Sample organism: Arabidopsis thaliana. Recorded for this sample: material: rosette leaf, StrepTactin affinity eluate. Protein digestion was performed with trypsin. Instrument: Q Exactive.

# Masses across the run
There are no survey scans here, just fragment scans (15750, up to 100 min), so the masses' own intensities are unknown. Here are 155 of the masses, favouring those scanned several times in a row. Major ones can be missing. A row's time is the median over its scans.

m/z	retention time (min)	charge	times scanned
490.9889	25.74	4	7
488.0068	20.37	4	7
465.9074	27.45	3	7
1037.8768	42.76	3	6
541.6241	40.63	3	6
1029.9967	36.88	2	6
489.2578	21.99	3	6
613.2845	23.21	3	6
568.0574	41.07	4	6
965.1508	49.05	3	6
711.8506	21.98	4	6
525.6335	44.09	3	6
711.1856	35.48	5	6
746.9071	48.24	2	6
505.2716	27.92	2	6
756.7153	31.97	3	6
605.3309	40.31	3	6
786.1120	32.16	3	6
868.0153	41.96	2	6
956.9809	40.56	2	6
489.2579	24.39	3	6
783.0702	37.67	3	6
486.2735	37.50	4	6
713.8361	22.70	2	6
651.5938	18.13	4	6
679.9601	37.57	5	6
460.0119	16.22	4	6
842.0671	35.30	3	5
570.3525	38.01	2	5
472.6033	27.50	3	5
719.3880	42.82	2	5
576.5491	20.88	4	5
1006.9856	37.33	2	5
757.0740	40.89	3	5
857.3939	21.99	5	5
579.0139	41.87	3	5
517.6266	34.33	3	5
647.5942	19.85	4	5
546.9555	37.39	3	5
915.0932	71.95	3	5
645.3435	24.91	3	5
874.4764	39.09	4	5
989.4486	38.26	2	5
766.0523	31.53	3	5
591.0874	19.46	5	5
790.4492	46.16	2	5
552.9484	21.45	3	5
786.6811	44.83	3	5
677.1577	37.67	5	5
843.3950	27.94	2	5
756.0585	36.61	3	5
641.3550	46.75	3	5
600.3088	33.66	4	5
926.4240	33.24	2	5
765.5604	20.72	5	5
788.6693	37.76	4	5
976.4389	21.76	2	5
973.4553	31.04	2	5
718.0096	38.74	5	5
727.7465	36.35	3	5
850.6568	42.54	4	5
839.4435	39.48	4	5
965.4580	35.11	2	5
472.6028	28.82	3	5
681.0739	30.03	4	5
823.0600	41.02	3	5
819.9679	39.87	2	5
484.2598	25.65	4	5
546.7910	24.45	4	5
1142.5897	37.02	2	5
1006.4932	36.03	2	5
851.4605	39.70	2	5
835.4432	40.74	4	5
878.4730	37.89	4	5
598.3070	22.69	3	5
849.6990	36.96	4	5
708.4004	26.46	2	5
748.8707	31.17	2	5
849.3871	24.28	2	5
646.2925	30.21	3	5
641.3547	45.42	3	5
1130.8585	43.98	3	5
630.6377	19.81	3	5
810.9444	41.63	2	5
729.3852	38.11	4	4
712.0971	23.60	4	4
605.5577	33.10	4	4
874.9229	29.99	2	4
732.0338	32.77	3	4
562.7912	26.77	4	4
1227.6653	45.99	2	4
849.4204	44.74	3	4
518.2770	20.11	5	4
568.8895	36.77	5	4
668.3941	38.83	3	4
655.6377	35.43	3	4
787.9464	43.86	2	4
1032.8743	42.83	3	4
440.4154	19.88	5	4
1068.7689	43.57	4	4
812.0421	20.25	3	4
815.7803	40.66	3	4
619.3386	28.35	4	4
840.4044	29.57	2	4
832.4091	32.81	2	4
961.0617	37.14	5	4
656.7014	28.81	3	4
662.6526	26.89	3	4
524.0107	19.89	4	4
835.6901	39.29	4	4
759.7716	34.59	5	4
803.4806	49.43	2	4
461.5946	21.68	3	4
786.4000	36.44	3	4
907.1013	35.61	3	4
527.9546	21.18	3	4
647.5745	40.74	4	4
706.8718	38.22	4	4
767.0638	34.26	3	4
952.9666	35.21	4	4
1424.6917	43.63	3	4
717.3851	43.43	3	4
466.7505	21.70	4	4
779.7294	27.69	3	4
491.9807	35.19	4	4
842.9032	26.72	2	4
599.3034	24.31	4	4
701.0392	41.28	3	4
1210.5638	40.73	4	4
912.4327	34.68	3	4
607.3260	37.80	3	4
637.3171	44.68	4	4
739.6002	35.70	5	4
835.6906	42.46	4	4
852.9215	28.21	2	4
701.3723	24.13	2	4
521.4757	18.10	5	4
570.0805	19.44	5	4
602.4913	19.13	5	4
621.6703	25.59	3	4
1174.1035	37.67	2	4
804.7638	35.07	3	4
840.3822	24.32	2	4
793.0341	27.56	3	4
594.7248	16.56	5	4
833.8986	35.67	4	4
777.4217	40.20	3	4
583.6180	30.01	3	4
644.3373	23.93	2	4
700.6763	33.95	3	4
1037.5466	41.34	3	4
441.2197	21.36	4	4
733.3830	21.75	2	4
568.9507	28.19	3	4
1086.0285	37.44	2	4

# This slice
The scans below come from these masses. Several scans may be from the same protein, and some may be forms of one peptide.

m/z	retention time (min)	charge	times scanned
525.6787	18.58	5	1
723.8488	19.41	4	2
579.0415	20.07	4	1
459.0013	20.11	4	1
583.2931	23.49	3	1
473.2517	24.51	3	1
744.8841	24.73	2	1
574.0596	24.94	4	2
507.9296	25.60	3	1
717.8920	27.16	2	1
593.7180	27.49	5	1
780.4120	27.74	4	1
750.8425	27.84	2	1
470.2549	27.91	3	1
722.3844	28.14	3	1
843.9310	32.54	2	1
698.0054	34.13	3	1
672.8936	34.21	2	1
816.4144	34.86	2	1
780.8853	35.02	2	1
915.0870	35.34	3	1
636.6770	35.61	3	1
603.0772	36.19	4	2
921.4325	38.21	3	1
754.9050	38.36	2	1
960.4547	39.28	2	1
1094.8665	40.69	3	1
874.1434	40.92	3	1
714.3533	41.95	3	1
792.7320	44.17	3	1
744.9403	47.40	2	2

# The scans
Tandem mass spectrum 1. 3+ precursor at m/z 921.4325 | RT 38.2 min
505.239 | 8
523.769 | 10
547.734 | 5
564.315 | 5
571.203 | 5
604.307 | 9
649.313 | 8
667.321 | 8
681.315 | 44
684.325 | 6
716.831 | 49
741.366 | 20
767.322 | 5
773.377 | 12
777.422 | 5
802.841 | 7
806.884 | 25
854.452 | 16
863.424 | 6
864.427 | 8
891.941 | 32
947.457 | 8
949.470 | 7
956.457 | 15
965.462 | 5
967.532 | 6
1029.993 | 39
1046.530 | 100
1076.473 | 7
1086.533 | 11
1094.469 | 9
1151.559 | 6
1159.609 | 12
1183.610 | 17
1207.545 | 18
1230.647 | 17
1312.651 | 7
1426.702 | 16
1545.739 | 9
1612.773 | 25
Sequence: unknown

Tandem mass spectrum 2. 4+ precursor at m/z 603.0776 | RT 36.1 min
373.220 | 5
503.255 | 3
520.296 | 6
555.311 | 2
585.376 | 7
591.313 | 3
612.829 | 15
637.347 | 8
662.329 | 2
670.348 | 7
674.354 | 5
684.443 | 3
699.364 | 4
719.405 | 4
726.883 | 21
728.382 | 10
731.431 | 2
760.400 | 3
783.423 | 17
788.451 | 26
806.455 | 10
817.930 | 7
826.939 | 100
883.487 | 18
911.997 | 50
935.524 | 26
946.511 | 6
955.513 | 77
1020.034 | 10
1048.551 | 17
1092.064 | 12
Sequence: LLSGESGISLIDRFDASKFPTR [0.99]
Fragment matches: y3 at 373.22 | y4-NH3 at 503.26 | y4 at 520.30 | y10++ at 612.83 | y17+++ at 637.35 | y11++ at 670.35 | y19+++ at 699.36 | y12++ at 726.88 | y20+++ at 728.38 | y13++ at 783.42 | y7-H2O at 788.45 | y7 at 806.46 | y14-H2O++ at 817.93 | y14++ at 826.94 | y15++ at 883.49 | y16++ at 912.00 | y17-H2O++ at 946.51 | y17++ at 955.51 | y18++ at 1020.03 | y19++ at 1048.55 | y20++ at 1092.06

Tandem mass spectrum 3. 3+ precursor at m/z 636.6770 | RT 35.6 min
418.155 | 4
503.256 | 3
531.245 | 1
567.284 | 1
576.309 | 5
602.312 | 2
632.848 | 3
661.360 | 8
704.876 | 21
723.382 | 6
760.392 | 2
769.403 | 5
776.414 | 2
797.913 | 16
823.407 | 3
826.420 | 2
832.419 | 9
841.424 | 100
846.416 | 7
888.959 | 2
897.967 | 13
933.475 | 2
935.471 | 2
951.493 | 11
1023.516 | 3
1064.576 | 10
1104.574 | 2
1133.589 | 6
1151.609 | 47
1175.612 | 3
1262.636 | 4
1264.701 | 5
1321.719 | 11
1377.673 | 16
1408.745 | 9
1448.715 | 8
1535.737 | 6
Against scan 2, the neutral mass is about 501.27 Da lighter. Moved by the same mass, divided by the ion's charge: that scan's y14++ to 576.31 (y10++ here), y15++ to 632.85 (y11++ here), y16++ to 661.36 (y12++ here), y17++ to 704.88 (y13++ here), y18++ to 769.40 (y14++ here).
Sequence: LLSGESGISLIDRFDASK [0.99]
Fragment matches: y5 at 567.28 | y10++ at 576.31 | y11++ at 632.85 | y12++ at 661.36 | y13++ at 704.88 | y6 at 723.38 | y14-H2O++ at 760.39 | y14++ at 769.40 | y15++ at 797.91 | y16-H2O++ at 832.42 | y16++ at 841.42 | y17-H2O++ at 888.96 | y17++ at 897.97 | y8-H2O at 933.48 | y8 at 951.49 | y9 at 1064.58 | y10-H2O at 1133.59 | y10 at 1151.61 | y11 at 1264.70 | y12 at 1321.72 | y13 at 1408.75

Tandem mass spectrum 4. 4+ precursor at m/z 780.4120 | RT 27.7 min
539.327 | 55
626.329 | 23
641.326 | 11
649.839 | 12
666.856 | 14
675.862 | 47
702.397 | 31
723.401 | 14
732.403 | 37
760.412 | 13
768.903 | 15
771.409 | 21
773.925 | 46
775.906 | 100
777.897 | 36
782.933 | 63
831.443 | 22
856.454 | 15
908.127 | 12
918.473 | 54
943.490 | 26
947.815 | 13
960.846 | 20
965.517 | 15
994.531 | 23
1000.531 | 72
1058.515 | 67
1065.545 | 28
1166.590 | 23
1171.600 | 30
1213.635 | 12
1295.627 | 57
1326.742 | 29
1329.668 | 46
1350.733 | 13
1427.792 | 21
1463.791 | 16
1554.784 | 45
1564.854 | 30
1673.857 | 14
Sequence: HTEALFGRPEIVITPQGTIDSSKDEHIK [0.99]
Fragment matches: b11++ at 626.33 | y5 at 641.33 | b12-H2O++ at 666.86 | b12++ at 675.86 | b13-H2O++ at 723.40 | b13++ at 732.40 | b14-H2O++ at 773.93 | precursor-H2O++++ at 775.91 | y14++ at 777.90 | b14++ at 782.93 | y7 at 856.45 | b25+++ at 908.13 | y8 at 943.49 | y26+++ at 960.85 | b18-H2O++ at 965.52 | y27+++ at 994.53 | y9 at 1058.52 | b22-H2O++ at 1166.59 | y10 at 1171.60 | y12 at 1329.67 | b12 at 1350.73 | b13 at 1463.79 | y14 at 1554.78 | b14 at 1564.85

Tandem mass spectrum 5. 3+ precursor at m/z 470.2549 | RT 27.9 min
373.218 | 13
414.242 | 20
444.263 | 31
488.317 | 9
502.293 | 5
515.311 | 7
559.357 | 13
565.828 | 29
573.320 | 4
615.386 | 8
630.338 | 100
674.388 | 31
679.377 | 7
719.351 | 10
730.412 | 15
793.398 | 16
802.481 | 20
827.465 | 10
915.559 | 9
Sequence: DYTNLKDASLLR [0.99]
Fragment matches: y4 at 488.32 | y9++ at 515.31 | y5 at 559.36 | y10++ at 565.83 | y6 at 674.39 | y7 at 802.48 | y8 at 915.56

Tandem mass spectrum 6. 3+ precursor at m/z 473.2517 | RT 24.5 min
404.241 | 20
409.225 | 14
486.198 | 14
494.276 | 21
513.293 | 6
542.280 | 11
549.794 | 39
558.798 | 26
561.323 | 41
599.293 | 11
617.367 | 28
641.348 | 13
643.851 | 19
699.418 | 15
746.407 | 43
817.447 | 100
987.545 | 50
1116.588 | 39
Sequence: MGIEGIAENVKEK [0.99]
Fragment matches: y7++ at 409.23 | y9++ at 494.28 | y10-H2O++ at 549.79 | y10++ at 558.80 | y5 at 617.37 | y12++ at 643.85 | y6 at 746.41 | y7 at 817.45 | y9 at 987.55 | y10 at 1116.59

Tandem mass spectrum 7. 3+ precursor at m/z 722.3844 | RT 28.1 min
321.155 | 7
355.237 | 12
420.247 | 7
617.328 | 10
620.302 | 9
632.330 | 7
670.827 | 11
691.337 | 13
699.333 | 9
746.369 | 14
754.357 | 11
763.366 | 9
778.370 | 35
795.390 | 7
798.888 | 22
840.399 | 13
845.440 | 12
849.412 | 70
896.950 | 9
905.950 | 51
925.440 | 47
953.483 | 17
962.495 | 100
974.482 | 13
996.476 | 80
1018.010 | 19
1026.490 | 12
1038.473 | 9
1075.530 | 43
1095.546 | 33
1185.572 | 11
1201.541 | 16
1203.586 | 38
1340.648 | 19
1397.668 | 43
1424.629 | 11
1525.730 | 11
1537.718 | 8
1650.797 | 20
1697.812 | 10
Sequence: IQLITAQGHQTEVEVEDVR [0.99]
Fragment matches: b3 at 355.24 | y5 at 617.33 | y11++ at 670.83 | y12++ at 699.33 | y6 at 746.37 | y13-H2O++ at 754.36 | y13++ at 763.37 | y14++ at 798.89 | y15-H2O++ at 840.40 | y7 at 845.44 | y15++ at 849.41 | y16-H2O++ at 896.95 | y16++ at 905.95 | y17-H2O++ at 953.48 | y17++ at 962.50 | y8 at 974.48 | y18-NH3++ at 1018.01 | y9 at 1075.53 | y10-H2O at 1185.57 | y10 at 1203.59 | y11 at 1340.65 | y12 at 1397.67 | y13 at 1525.73 | y15 at 1697.81
Apparently also in the isolation window: GSGFVAFSAASEASR (2+, m/z 722.35): y6 at 620.30 | y7 at 691.34 | y8 at 778.37 | y9 at 925.44 | y10 at 996.48 | y11 at 1095.55

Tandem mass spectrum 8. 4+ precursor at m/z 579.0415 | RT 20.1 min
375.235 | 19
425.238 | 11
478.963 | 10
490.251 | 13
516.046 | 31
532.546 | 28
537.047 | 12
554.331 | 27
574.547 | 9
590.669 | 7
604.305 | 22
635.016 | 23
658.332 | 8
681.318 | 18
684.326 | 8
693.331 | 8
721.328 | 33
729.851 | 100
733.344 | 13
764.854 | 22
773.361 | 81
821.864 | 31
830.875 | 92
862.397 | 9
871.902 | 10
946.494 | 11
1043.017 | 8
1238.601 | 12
Sequence: NTKPLVDSPVREDEENDTVR [0.90]
Fragment matches: y3 at 375.24 | int PLVD at 425.24 | b5 at 554.33 | y5 at 604.31 | y11++ at 681.32 | y12-NH3++ at 721.33 | y12++ at 729.85 | y6 at 733.34 | y13-NH3++ at 764.85 | y13++ at 773.36 | y14-H2O++ at 821.86 | y14++ at 830.88 | y7 at 862.40 | y15-NH3++ at 871.90

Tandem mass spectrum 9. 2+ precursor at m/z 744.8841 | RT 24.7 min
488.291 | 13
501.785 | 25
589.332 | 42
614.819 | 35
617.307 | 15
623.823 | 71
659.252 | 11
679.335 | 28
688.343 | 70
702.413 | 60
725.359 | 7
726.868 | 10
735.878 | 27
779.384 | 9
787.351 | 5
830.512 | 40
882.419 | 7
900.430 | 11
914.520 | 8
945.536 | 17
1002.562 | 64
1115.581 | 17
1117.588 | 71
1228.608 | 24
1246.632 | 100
Sequence: LEEDGDKLTEALR [0.99]
Fragment matches: y4 at 488.29 | y9++ at 501.79 | y5 at 589.33 | y11-H2O++ at 614.82 | y11++ at 623.82 | b6 at 659.25 | y12-H2O++ at 679.34 | y12++ at 688.34 | y6 at 702.41 | precursor-H2O++ at 735.88 | b7 at 787.35 | y7 at 830.51 | b8-H2O at 882.42 | b8 at 900.43 | y8 at 945.54 | y9 at 1002.56 | y10 at 1117.59 | y11-H2O at 1228.61 | y11 at 1246.63

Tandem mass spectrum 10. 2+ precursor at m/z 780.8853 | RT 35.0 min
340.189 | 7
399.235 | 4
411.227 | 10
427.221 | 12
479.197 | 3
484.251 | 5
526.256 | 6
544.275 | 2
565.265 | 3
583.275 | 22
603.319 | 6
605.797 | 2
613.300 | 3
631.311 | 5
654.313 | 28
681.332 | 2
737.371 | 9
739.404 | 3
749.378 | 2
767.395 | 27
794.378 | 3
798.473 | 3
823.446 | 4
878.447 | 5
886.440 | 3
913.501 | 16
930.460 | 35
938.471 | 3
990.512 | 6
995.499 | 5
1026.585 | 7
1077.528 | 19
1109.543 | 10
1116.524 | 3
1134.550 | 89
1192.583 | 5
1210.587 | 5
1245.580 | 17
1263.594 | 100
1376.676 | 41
Sequence: SPIEGFYLAGDYTK [0.99]
Fragment matches: int PIE at 340.19 | y3 at 411.23 | b4 at 427.22 | y4 at 526.26 | int PIEGF at 544.28 | y5-H2O at 565.27 | y5 at 583.28 | a6 at 603.32 | b6-H2O at 613.30 | b6 at 631.31 | y6 at 654.31 | y13++ at 737.37 | y7-H2O at 749.38 | y7 at 767.40 | b7 at 794.38 | y8 at 930.46 | y9 at 1077.53 | y10 at 1134.55 | y11-H2O at 1245.58 | y11 at 1263.59 | y12 at 1376.68

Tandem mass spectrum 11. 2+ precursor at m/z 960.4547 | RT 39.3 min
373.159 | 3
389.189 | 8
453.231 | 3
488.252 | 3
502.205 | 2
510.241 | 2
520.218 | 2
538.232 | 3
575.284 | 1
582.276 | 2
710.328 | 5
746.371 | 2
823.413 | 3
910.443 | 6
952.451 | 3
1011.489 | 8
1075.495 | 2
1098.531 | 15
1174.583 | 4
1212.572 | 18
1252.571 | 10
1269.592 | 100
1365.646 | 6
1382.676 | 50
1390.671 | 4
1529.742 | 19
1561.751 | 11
Sequence: MASTFIGNSTSIQEMFR [0.99]
Fragment matches: b4-H2O at 373.16 | y3 at 453.23 | a5 at 510.24 | b5-H2O at 520.22 | b5 at 538.23 | y4 at 582.28 | y5 at 710.33 | y6 at 823.41 | y7 at 910.44 | y8 at 1011.49 | y9 at 1098.53 | y10 at 1212.57 | y11-NH3 at 1252.57 | y11 at 1269.59 | y12-NH3 at 1365.65 | y12 at 1382.68 | y13 at 1529.74

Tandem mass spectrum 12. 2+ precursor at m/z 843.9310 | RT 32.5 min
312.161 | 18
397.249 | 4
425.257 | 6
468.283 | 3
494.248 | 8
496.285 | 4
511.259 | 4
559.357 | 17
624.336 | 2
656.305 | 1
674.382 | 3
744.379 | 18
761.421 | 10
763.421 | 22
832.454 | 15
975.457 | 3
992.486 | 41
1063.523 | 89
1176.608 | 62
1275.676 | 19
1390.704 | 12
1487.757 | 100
Sequence: AQPDVIAC[+57.0215]ASDGILTR [0.99]
Fragment matches: y5 at 559.36 | b6 at 624.34 | int PDVIAC[+57.0215] at 656.31 | y6 at 674.38 | y14++ at 744.38 | y7 at 761.42 | y8 at 832.45 | y9-NH3 at 975.46 | y9 at 992.49 | y10 at 1063.52 | y11 at 1176.61 | y12 at 1275.68 | y13 at 1390.70 | y14 at 1487.76

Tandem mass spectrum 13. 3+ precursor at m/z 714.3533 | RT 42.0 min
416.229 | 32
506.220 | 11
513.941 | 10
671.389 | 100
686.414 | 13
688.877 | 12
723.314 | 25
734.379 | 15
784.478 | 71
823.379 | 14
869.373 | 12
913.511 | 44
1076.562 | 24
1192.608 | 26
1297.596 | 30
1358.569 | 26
Sequence: FC[+57.0215]SQSIVQDYELLAASGPR [0.90]
Fragment matches: y4 at 416.23 | y7 at 671.39 | b6 at 723.31 | y8 at 784.48 | y9 at 913.51 | y10 at 1076.56

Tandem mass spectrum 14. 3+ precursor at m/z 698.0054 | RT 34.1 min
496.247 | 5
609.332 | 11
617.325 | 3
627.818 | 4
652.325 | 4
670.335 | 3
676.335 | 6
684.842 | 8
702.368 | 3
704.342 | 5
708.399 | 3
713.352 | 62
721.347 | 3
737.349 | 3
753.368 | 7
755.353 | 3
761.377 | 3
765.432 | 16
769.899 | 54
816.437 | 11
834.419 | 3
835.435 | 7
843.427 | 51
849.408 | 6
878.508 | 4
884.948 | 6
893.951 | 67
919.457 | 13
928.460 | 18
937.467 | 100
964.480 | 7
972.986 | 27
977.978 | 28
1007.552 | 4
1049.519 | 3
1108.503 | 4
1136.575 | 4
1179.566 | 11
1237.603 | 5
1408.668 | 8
Sequence: M[+15.9949]ASTFIGNSTSIQEMFRR [0.99]
Fragment matches: y4 at 609.33 | y10++ at 627.82 | y11++ at 684.84 | y12-H2O++ at 704.34 | y12++ at 713.35 | y5-NH3 at 721.35 | y13-NH3++ at 761.38 | y13++ at 769.90 | y14-H2O++ at 834.42 | y14++ at 843.43 | y6-NH3 at 849.41 | y15-H2O++ at 884.95 | y15++ at 893.95 | y16-H2O++ at 928.46 | y16++ at 937.47 | y17-NH3++ at 964.48 | y17++ at 972.99 | y8-NH3 at 1049.52 | y10-NH3 at 1237.60 | y12-NH3 at 1408.67

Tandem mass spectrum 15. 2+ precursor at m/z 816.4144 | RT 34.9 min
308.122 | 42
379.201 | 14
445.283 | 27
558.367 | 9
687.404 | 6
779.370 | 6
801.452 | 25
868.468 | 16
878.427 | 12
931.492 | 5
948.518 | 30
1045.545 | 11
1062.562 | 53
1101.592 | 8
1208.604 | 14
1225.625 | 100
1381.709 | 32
Sequence: SYGVYNFNELGLQK [0.90]
Fragment matches: b3 at 308.12 | y4 at 445.28 | y5 at 558.37 | y6 at 687.40 | y7 at 801.45 | y8-NH3 at 931.49 | y8 at 948.52 | y9-NH3 at 1045.55 | y9 at 1062.56 | y10-NH3 at 1208.60 | y10 at 1225.63 | y12 at 1381.71

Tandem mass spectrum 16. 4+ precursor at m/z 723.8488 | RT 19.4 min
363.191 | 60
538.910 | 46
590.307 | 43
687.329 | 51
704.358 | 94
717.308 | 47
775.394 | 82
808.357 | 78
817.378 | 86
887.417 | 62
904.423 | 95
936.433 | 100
Sequence: ETDNSAVKPHSHEEAVASVEANNLSEK [0.60] or something unlisted [0.40]
Fragment matches: y3 at 363.19 | y5 at 590.31 | y6-NH3 at 687.33 | y6 at 704.36 | b7 at 717.31 | y7 at 775.39 | b15-NH3++ at 808.36 | y8-NH3 at 887.42 | y8 at 904.42 | b18-H2O++ at 936.43

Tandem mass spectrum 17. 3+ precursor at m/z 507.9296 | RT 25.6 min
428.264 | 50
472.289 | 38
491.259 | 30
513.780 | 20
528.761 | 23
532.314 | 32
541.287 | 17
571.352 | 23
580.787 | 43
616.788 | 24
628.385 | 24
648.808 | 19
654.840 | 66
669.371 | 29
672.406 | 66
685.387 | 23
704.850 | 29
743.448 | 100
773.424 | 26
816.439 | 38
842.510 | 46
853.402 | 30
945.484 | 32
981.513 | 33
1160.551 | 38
Sequence: LTFSQEFHGNITK [0.99]
Fragment matches: y9-NH3++ at 528.76 | y5 at 532.31 | y10++ at 580.79 | y6 at 669.37 | y12++ at 704.85 | y7 at 816.44 | b7 at 853.40 | y8 at 945.48 | y10 at 1160.55

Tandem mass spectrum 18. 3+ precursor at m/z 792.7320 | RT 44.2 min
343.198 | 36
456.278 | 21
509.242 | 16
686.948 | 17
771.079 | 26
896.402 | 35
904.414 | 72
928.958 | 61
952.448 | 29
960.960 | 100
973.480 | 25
Sequence: ASAIILNTFDDLEHDVIQSM[+15.9949]K [0.90]
Fragment matches: b4 at 343.20 | b5 at 456.28 | y4 at 509.24 | y15++ at 904.41 | y16-CH4SO++ at 928.96 | y16-NH3++ at 952.45 | y16++ at 960.96 | y8 at 973.48

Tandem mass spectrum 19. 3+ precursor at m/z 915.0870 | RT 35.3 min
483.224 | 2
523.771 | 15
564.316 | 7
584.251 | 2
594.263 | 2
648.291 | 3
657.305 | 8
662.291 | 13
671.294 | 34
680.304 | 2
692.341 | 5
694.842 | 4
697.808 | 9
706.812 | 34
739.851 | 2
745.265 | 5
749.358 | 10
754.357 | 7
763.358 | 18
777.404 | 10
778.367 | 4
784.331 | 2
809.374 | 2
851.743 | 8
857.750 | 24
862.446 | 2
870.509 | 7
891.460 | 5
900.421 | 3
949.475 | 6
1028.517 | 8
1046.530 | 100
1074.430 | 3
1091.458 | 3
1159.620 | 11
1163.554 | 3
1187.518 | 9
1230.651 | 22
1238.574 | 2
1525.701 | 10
Sequence: no peptide assigned

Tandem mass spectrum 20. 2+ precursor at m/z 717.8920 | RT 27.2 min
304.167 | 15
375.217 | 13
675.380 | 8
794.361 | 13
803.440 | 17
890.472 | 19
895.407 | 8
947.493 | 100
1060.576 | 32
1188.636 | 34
Sequence: VFGAIGSGASSVVQR [0.99]
Fragment matches: b3 at 304.17 | y6 at 675.38 | y8 at 803.44 | y9 at 890.47 | y10 at 947.49 | y11 at 1060.58 | y13 at 1188.64

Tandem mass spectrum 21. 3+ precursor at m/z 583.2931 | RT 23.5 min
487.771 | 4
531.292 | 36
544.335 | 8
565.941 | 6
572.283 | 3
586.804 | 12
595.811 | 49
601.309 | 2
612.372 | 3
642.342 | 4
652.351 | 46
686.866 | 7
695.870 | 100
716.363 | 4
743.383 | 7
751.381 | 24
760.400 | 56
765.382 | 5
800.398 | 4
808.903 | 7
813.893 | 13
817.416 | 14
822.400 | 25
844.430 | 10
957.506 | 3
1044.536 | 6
Sequence: NNESLESLTTDNVRR [0.99]
Fragment matches: y8++ at 487.77 | y9++ at 531.29 | y4 at 544.34 | y10-H2O++ at 586.80 | y10++ at 595.81 | y5-NH3 at 642.34 | y11++ at 652.35 | y12-H2O++ at 686.87 | y12++ at 695.87 | y6-NH3 at 743.38 | y13-H2O++ at 751.38 | y6 at 760.40 | y14-NH3++ at 808.90 | y14++ at 817.42 | y7-NH3 at 844.43 | y8-NH3 at 957.51 | y9-NH3 at 1044.54

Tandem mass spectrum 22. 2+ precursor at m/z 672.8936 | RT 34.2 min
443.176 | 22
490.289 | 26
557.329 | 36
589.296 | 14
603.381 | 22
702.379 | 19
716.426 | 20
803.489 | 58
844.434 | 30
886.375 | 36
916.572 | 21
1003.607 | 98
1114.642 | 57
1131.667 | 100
Sequence: NVQSLSLLEITK [0.99]
Fragment matches: y4 at 490.29 | y10-H2O++ at 557.33 | y7 at 803.49 | y8 at 916.57 | y9 at 1003.61 | y10-NH3 at 1114.64 | y10 at 1131.67

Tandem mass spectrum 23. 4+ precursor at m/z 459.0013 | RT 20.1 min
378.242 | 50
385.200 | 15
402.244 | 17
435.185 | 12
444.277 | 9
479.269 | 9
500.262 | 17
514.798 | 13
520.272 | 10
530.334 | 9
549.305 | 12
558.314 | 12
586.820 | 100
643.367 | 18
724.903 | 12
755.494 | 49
Sequence: AIAEYLGSASDPKKPTGK [0.90]
Fragment matches: y7++ at 378.24 | b4 at 385.20 | y4 at 402.24 | y9++ at 479.27 | y10++ at 514.80 | y5 at 530.33 | y11-H2O++ at 549.31 | y11++ at 558.31 | y12++ at 586.82 | y13++ at 643.37 | y14++ at 724.90 | y7 at 755.49

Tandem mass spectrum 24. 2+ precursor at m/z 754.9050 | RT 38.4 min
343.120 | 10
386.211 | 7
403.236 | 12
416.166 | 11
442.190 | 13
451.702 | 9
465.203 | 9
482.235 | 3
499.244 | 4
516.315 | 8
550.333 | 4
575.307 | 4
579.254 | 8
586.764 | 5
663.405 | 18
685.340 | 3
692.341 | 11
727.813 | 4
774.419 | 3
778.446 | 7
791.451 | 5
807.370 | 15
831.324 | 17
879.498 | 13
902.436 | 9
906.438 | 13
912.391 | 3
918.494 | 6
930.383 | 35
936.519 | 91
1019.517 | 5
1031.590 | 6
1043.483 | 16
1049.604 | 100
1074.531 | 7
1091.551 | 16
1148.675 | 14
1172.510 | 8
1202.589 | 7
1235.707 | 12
Sequence: DASSVLGTDIVLYR [0.99]
Fragment matches: b5-H2O at 442.19 | y4 at 550.33 | y6 at 778.45 | y7 at 879.50 | y8 at 936.52 | y9-H2O at 1031.59 | y9 at 1049.60 | y10 at 1148.68 | y11 at 1235.71

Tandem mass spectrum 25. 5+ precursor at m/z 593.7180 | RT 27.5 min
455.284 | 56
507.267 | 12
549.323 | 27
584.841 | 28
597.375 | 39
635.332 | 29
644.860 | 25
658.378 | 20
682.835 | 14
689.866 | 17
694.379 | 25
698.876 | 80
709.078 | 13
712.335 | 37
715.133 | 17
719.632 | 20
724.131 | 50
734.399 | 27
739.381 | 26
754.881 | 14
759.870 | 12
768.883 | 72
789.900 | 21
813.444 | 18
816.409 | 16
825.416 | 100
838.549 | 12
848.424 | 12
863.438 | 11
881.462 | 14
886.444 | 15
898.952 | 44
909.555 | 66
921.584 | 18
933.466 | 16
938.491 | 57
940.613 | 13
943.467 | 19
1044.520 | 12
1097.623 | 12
Sequence: ATSEHNAEGQLRELLFASTPSKPQKPK [0.90]
Fragment matches: y8++ at 455.28 | y10++ at 549.32 | y11++ at 584.84 | y5 at 597.38 | y12++ at 658.38 | y19+++ at 709.08 | b13++ at 712.34 | b14-H2O++ at 759.87 | b14++ at 768.88 | b15-H2O++ at 816.41 | b15++ at 825.42 | b16++ at 898.95 | y8 at 909.56 | y10 at 1097.62

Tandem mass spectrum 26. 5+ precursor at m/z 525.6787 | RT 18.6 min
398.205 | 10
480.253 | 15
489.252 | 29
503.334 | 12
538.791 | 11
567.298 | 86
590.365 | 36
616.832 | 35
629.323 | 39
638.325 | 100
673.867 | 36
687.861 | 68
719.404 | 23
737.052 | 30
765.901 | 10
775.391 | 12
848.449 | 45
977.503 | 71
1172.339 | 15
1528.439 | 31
Sequence: ESAKPPQQRPSSVVGVEEESSIRK [0.90]
Fragment matches: b4-H2O at 398.21 | y8-H2O++ at 480.25 | y8++ at 489.25 | y4 at 503.33 | y9++ at 538.79 | y10++ at 567.30 | y5 at 590.37 | y11++ at 616.83 | b12-H2O++ at 638.33 | b13-H2O++ at 687.86 | y6 at 719.40 | y20+++ at 737.05 | b15-H2O++ at 765.90 | y7 at 848.45 | y8 at 977.50

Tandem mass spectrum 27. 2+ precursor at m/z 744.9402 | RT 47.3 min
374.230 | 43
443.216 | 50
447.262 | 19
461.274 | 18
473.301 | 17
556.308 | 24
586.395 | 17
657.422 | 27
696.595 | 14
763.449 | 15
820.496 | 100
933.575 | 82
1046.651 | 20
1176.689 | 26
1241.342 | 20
Sequence: ALEEILYALVVQK [0.99]
Fragment matches: b4 at 443.22 | int YALV at 447.26 | int ILYA at 461.27 | y4 at 473.30 | b5 at 556.31 | y5 at 586.40 | y6 at 657.42 | y7 at 820.50 | y8 at 933.58 | y9 at 1046.65

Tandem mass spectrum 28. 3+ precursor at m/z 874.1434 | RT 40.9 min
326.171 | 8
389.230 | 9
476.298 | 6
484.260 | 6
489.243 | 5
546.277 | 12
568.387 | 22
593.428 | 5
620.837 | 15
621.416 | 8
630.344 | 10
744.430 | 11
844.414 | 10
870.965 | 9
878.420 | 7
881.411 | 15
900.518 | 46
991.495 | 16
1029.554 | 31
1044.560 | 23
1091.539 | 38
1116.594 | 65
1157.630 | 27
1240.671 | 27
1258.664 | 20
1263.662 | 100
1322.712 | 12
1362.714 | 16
Sequence: KAGVLVGTGM[+15.9949]GGLTVFSEGVQNLIEK [0.90]
Fragment matches: b6 at 568.39 | b14-H2O++ at 620.84 | y6 at 744.43 | y8 at 900.52 | y9 at 1029.55 | b12 at 1044.56 | y10 at 1116.59 | b13 at 1157.63 | b14-H2O at 1240.67 | b14 at 1258.66 | y11 at 1263.66 | y12 at 1362.71

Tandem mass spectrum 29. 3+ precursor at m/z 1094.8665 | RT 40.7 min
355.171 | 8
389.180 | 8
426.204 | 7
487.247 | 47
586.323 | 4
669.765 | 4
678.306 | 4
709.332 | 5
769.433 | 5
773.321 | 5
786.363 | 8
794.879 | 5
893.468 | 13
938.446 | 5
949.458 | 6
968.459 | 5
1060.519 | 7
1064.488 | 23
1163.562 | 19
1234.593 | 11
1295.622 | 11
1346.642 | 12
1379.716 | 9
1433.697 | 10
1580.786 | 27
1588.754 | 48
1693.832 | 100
Sequence: AINTGWLHPSIN[+0.9840]QFNPEQAVDFDTVPNEK [0.70] or AINTGWLHPSINQ[+0.9840]FNPEQAVDFDTVPNEK [0.10] or something unlisted [0.20]
Localization is not certain.
Fragment matches, assuming the first: y4 at 487.25 | y5 at 586.32 | y14-NH3++ at 786.36 | y14++ at 794.88 | b8 at 893.47 | y8 at 949.46 | b19++ at 1060.52 | y9 at 1064.49 | y10 at 1163.56 | y11 at 1234.59 | b13 at 1433.70 | b14 at 1580.79 | y14 at 1588.75

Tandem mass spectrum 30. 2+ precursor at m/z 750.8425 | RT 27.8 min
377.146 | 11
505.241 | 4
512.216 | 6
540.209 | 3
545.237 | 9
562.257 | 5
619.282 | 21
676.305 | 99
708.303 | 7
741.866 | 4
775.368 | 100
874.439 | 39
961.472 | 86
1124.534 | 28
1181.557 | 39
Sequence: DGFGYSVVGGGGSEGR [0.99]
Fragment matches: b4 at 377.15 | y5 at 505.24 | a5 at 512.22 | b5 at 540.21 | y6-NH3 at 545.24 | y6 at 562.26 | y7 at 619.28 | y8 at 676.31 | b7-H2O at 708.30 | y9 at 775.37 | y10 at 874.44 | y11 at 961.47 | y12 at 1124.53 | y13 at 1181.56

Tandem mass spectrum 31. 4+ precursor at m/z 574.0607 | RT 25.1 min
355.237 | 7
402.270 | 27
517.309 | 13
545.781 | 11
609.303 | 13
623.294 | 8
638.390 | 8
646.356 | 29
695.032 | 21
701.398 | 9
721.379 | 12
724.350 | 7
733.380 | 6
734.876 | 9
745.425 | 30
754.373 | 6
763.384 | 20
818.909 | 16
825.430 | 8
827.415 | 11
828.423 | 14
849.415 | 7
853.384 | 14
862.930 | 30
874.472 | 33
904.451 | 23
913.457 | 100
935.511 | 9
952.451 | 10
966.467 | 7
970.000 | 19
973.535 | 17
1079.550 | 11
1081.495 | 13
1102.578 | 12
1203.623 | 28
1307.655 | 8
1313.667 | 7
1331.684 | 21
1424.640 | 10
Against scan 7, this peptide measures about 128.08 Da heavier. The peaks in common include that scan's b3. Moved by the same mass: scan 7's y5 to 745.43 (y6 here), y7 to 973.54 (y8 here), y8 to 1102.58 (y9 here), y9 to 1203.62 (y10 here), y10 to 1331.68 (y11 here).
Sequence: IQLITAQGHQTEVEVEDVRK [0.99]
Fragment matches: b3 at 355.24 | y4 at 517.31 | y16+++ at 609.30 | y5 at 646.36 | y12++ at 734.88 | y6 at 745.43 | y13-H2O++ at 754.37 | y13++ at 763.38 | y14-NH3++ at 818.91 | y14++ at 827.42 | y15++ at 862.93 | y7 at 874.47 | y16-H2O++ at 904.45 | y16++ at 913.46 | y17++ at 970.00 | y8 at 973.54 | y9 at 1102.58 | y10 at 1203.62 | y11-H2O at 1313.67 | y11 at 1331.68

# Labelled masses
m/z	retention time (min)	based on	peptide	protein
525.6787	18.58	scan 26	ESAKPPQQRPSSVVGVEEESSIRK	RH39
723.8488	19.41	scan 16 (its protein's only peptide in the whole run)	ETDNSAVKPHSHEEAVASVEANNLSEK (uncertain)	MCI2.1, if the peptide is right (rests on one peptide)
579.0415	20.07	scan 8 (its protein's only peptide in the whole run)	NTKPLVDSPVREDEENDTVR	At3g05675 (rests on one peptide)
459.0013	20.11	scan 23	AIAEYLGSASDPKKPTGK	peroxidase (A0A7G2FAV7)
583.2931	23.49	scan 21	NNESLESLTTDNVRR	RH39
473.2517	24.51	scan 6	MGIEGIAENVKEK	GAD2
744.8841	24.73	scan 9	LEEDGDKLTEALR	peroxidase (A0A7G2FAV7)
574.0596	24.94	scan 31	IQLITAQGHQTEVEVEDVRK	peroxidase (A0A7G2FAV7)
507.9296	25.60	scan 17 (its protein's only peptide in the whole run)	LTFSQEFHGNITK	AP4M (rests on one peptide)
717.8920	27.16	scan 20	VFGAIGSGASSVVQR	MKK3
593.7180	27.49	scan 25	ATSEHNAEGQLRELLFASTPSKPQKPK	peroxidase (A0A7G2FAV7)
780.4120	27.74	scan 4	HTEALFGRPEIVITPQGTIDSSKDEHIK	Alanine-tRNA ligase, putative (DUF760) (Q9LP80)
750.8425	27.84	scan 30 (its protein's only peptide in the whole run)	DGFGYSVVGGGGSEGR	At2g30100 (rests on one peptide)
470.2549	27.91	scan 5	DYTNLKDASLLR	CYP97B3
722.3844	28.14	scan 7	IQLITAQGHQTEVEVEDVR	peroxidase (A0A7G2FAV7)
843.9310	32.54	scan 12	AQPDVIAC[+57.0215]ASDGILTR	peroxidase (A0A7G2FAV7)
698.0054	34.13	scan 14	M[+15.9949]ASTFIGNSTSIQEMFRR	TUBB7 (or a close relative)
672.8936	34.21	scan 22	NVQSLSLLEITK	BCE2
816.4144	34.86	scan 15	SYGVYNFNELGLQK	MKK3
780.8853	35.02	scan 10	SPIEGFYLAGDYTK	PDS
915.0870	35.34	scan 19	not assigned	-
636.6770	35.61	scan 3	LLSGESGISLIDRFDASK	KAS1
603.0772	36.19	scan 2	LLSGESGISLIDRFDASKFPTR	KAS1
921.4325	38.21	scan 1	not assigned	-
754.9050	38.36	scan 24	DASSVLGTDIVLYR	Alanine-tRNA ligase, putative (DUF760) (Q9LP80)
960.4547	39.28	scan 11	MASTFIGNSTSIQEMFR	TUBB7 (or a close relative)
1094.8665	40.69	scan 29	AINTGWLHPSIN[+0.9840]QFNPEQAVDFDTVPNEK (uncertain)	KAS1, if the peptide is right
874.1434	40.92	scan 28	KAGVLVGTGM[+15.9949]GGLTVFSEGVQNLIEK	KAS1
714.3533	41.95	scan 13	FC[+57.0215]SQSIVQDYELLAASGPR	PDS
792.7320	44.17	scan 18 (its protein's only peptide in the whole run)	ASAIILNTFDDLEHDVIQSM[+15.9949]K	UGT85A2 (rests on one peptide)
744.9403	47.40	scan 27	ALEEILYALVVQK	Alanine-tRNA ligase, putative (DUF760) (Q9LP80)

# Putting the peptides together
- Scans 2, 3 and 28: 3 peptides of 3-oxoacyl-[acyl-carrier-protein] synthase I, chloroplastic (KAS1, P52410). These scans cover residues 85-106 and 160-185 of its 473 residues. Scan 29 may belong here too.
- Scans 4, 24 and 27: 3 peptides of Alanine-tRNA ligase, putative (DUF760) (At1g48450, Q9LP80). These scans cover residues 130-143, 156-168 and 360-387 of its 423 residues.
- Scans 7, 9, 12, 23, 25 and 31: 6 peptides of peroxidase (AT9943_LOCUS19928, A0A7G2FAV7). These scans cover residues 395-412, 684-732 and 777-803 of its 810 residues.
- Scans 10 and 13: 2 peptides of 15-cis-phytoene desaturase, chloroplastic/chromoplastic (PDS, Q07356). These scans cover residues 509-522 and 538-556 of its 566 residues.
- Scans 11 and 14: 2 peptides of Tubulin beta-7 chain (TUBB7, P29515). These scans cover residues 363-380 of its 449 residues. Each could also come from a close relative.
- Scans 15 and 20: 2 peptides of Mitogen-activated protein kinase kinase 3 (MKK3, O80396). These scans cover residues 47-60 and 85-99 of its 520 residues.
- Scans 21 and 26: 2 peptides of DEAD-box ATP-dependent RNA helicase 39 (RH39, Q56X76). These scans cover residues 82-105 and 492-506 of its 621 residues.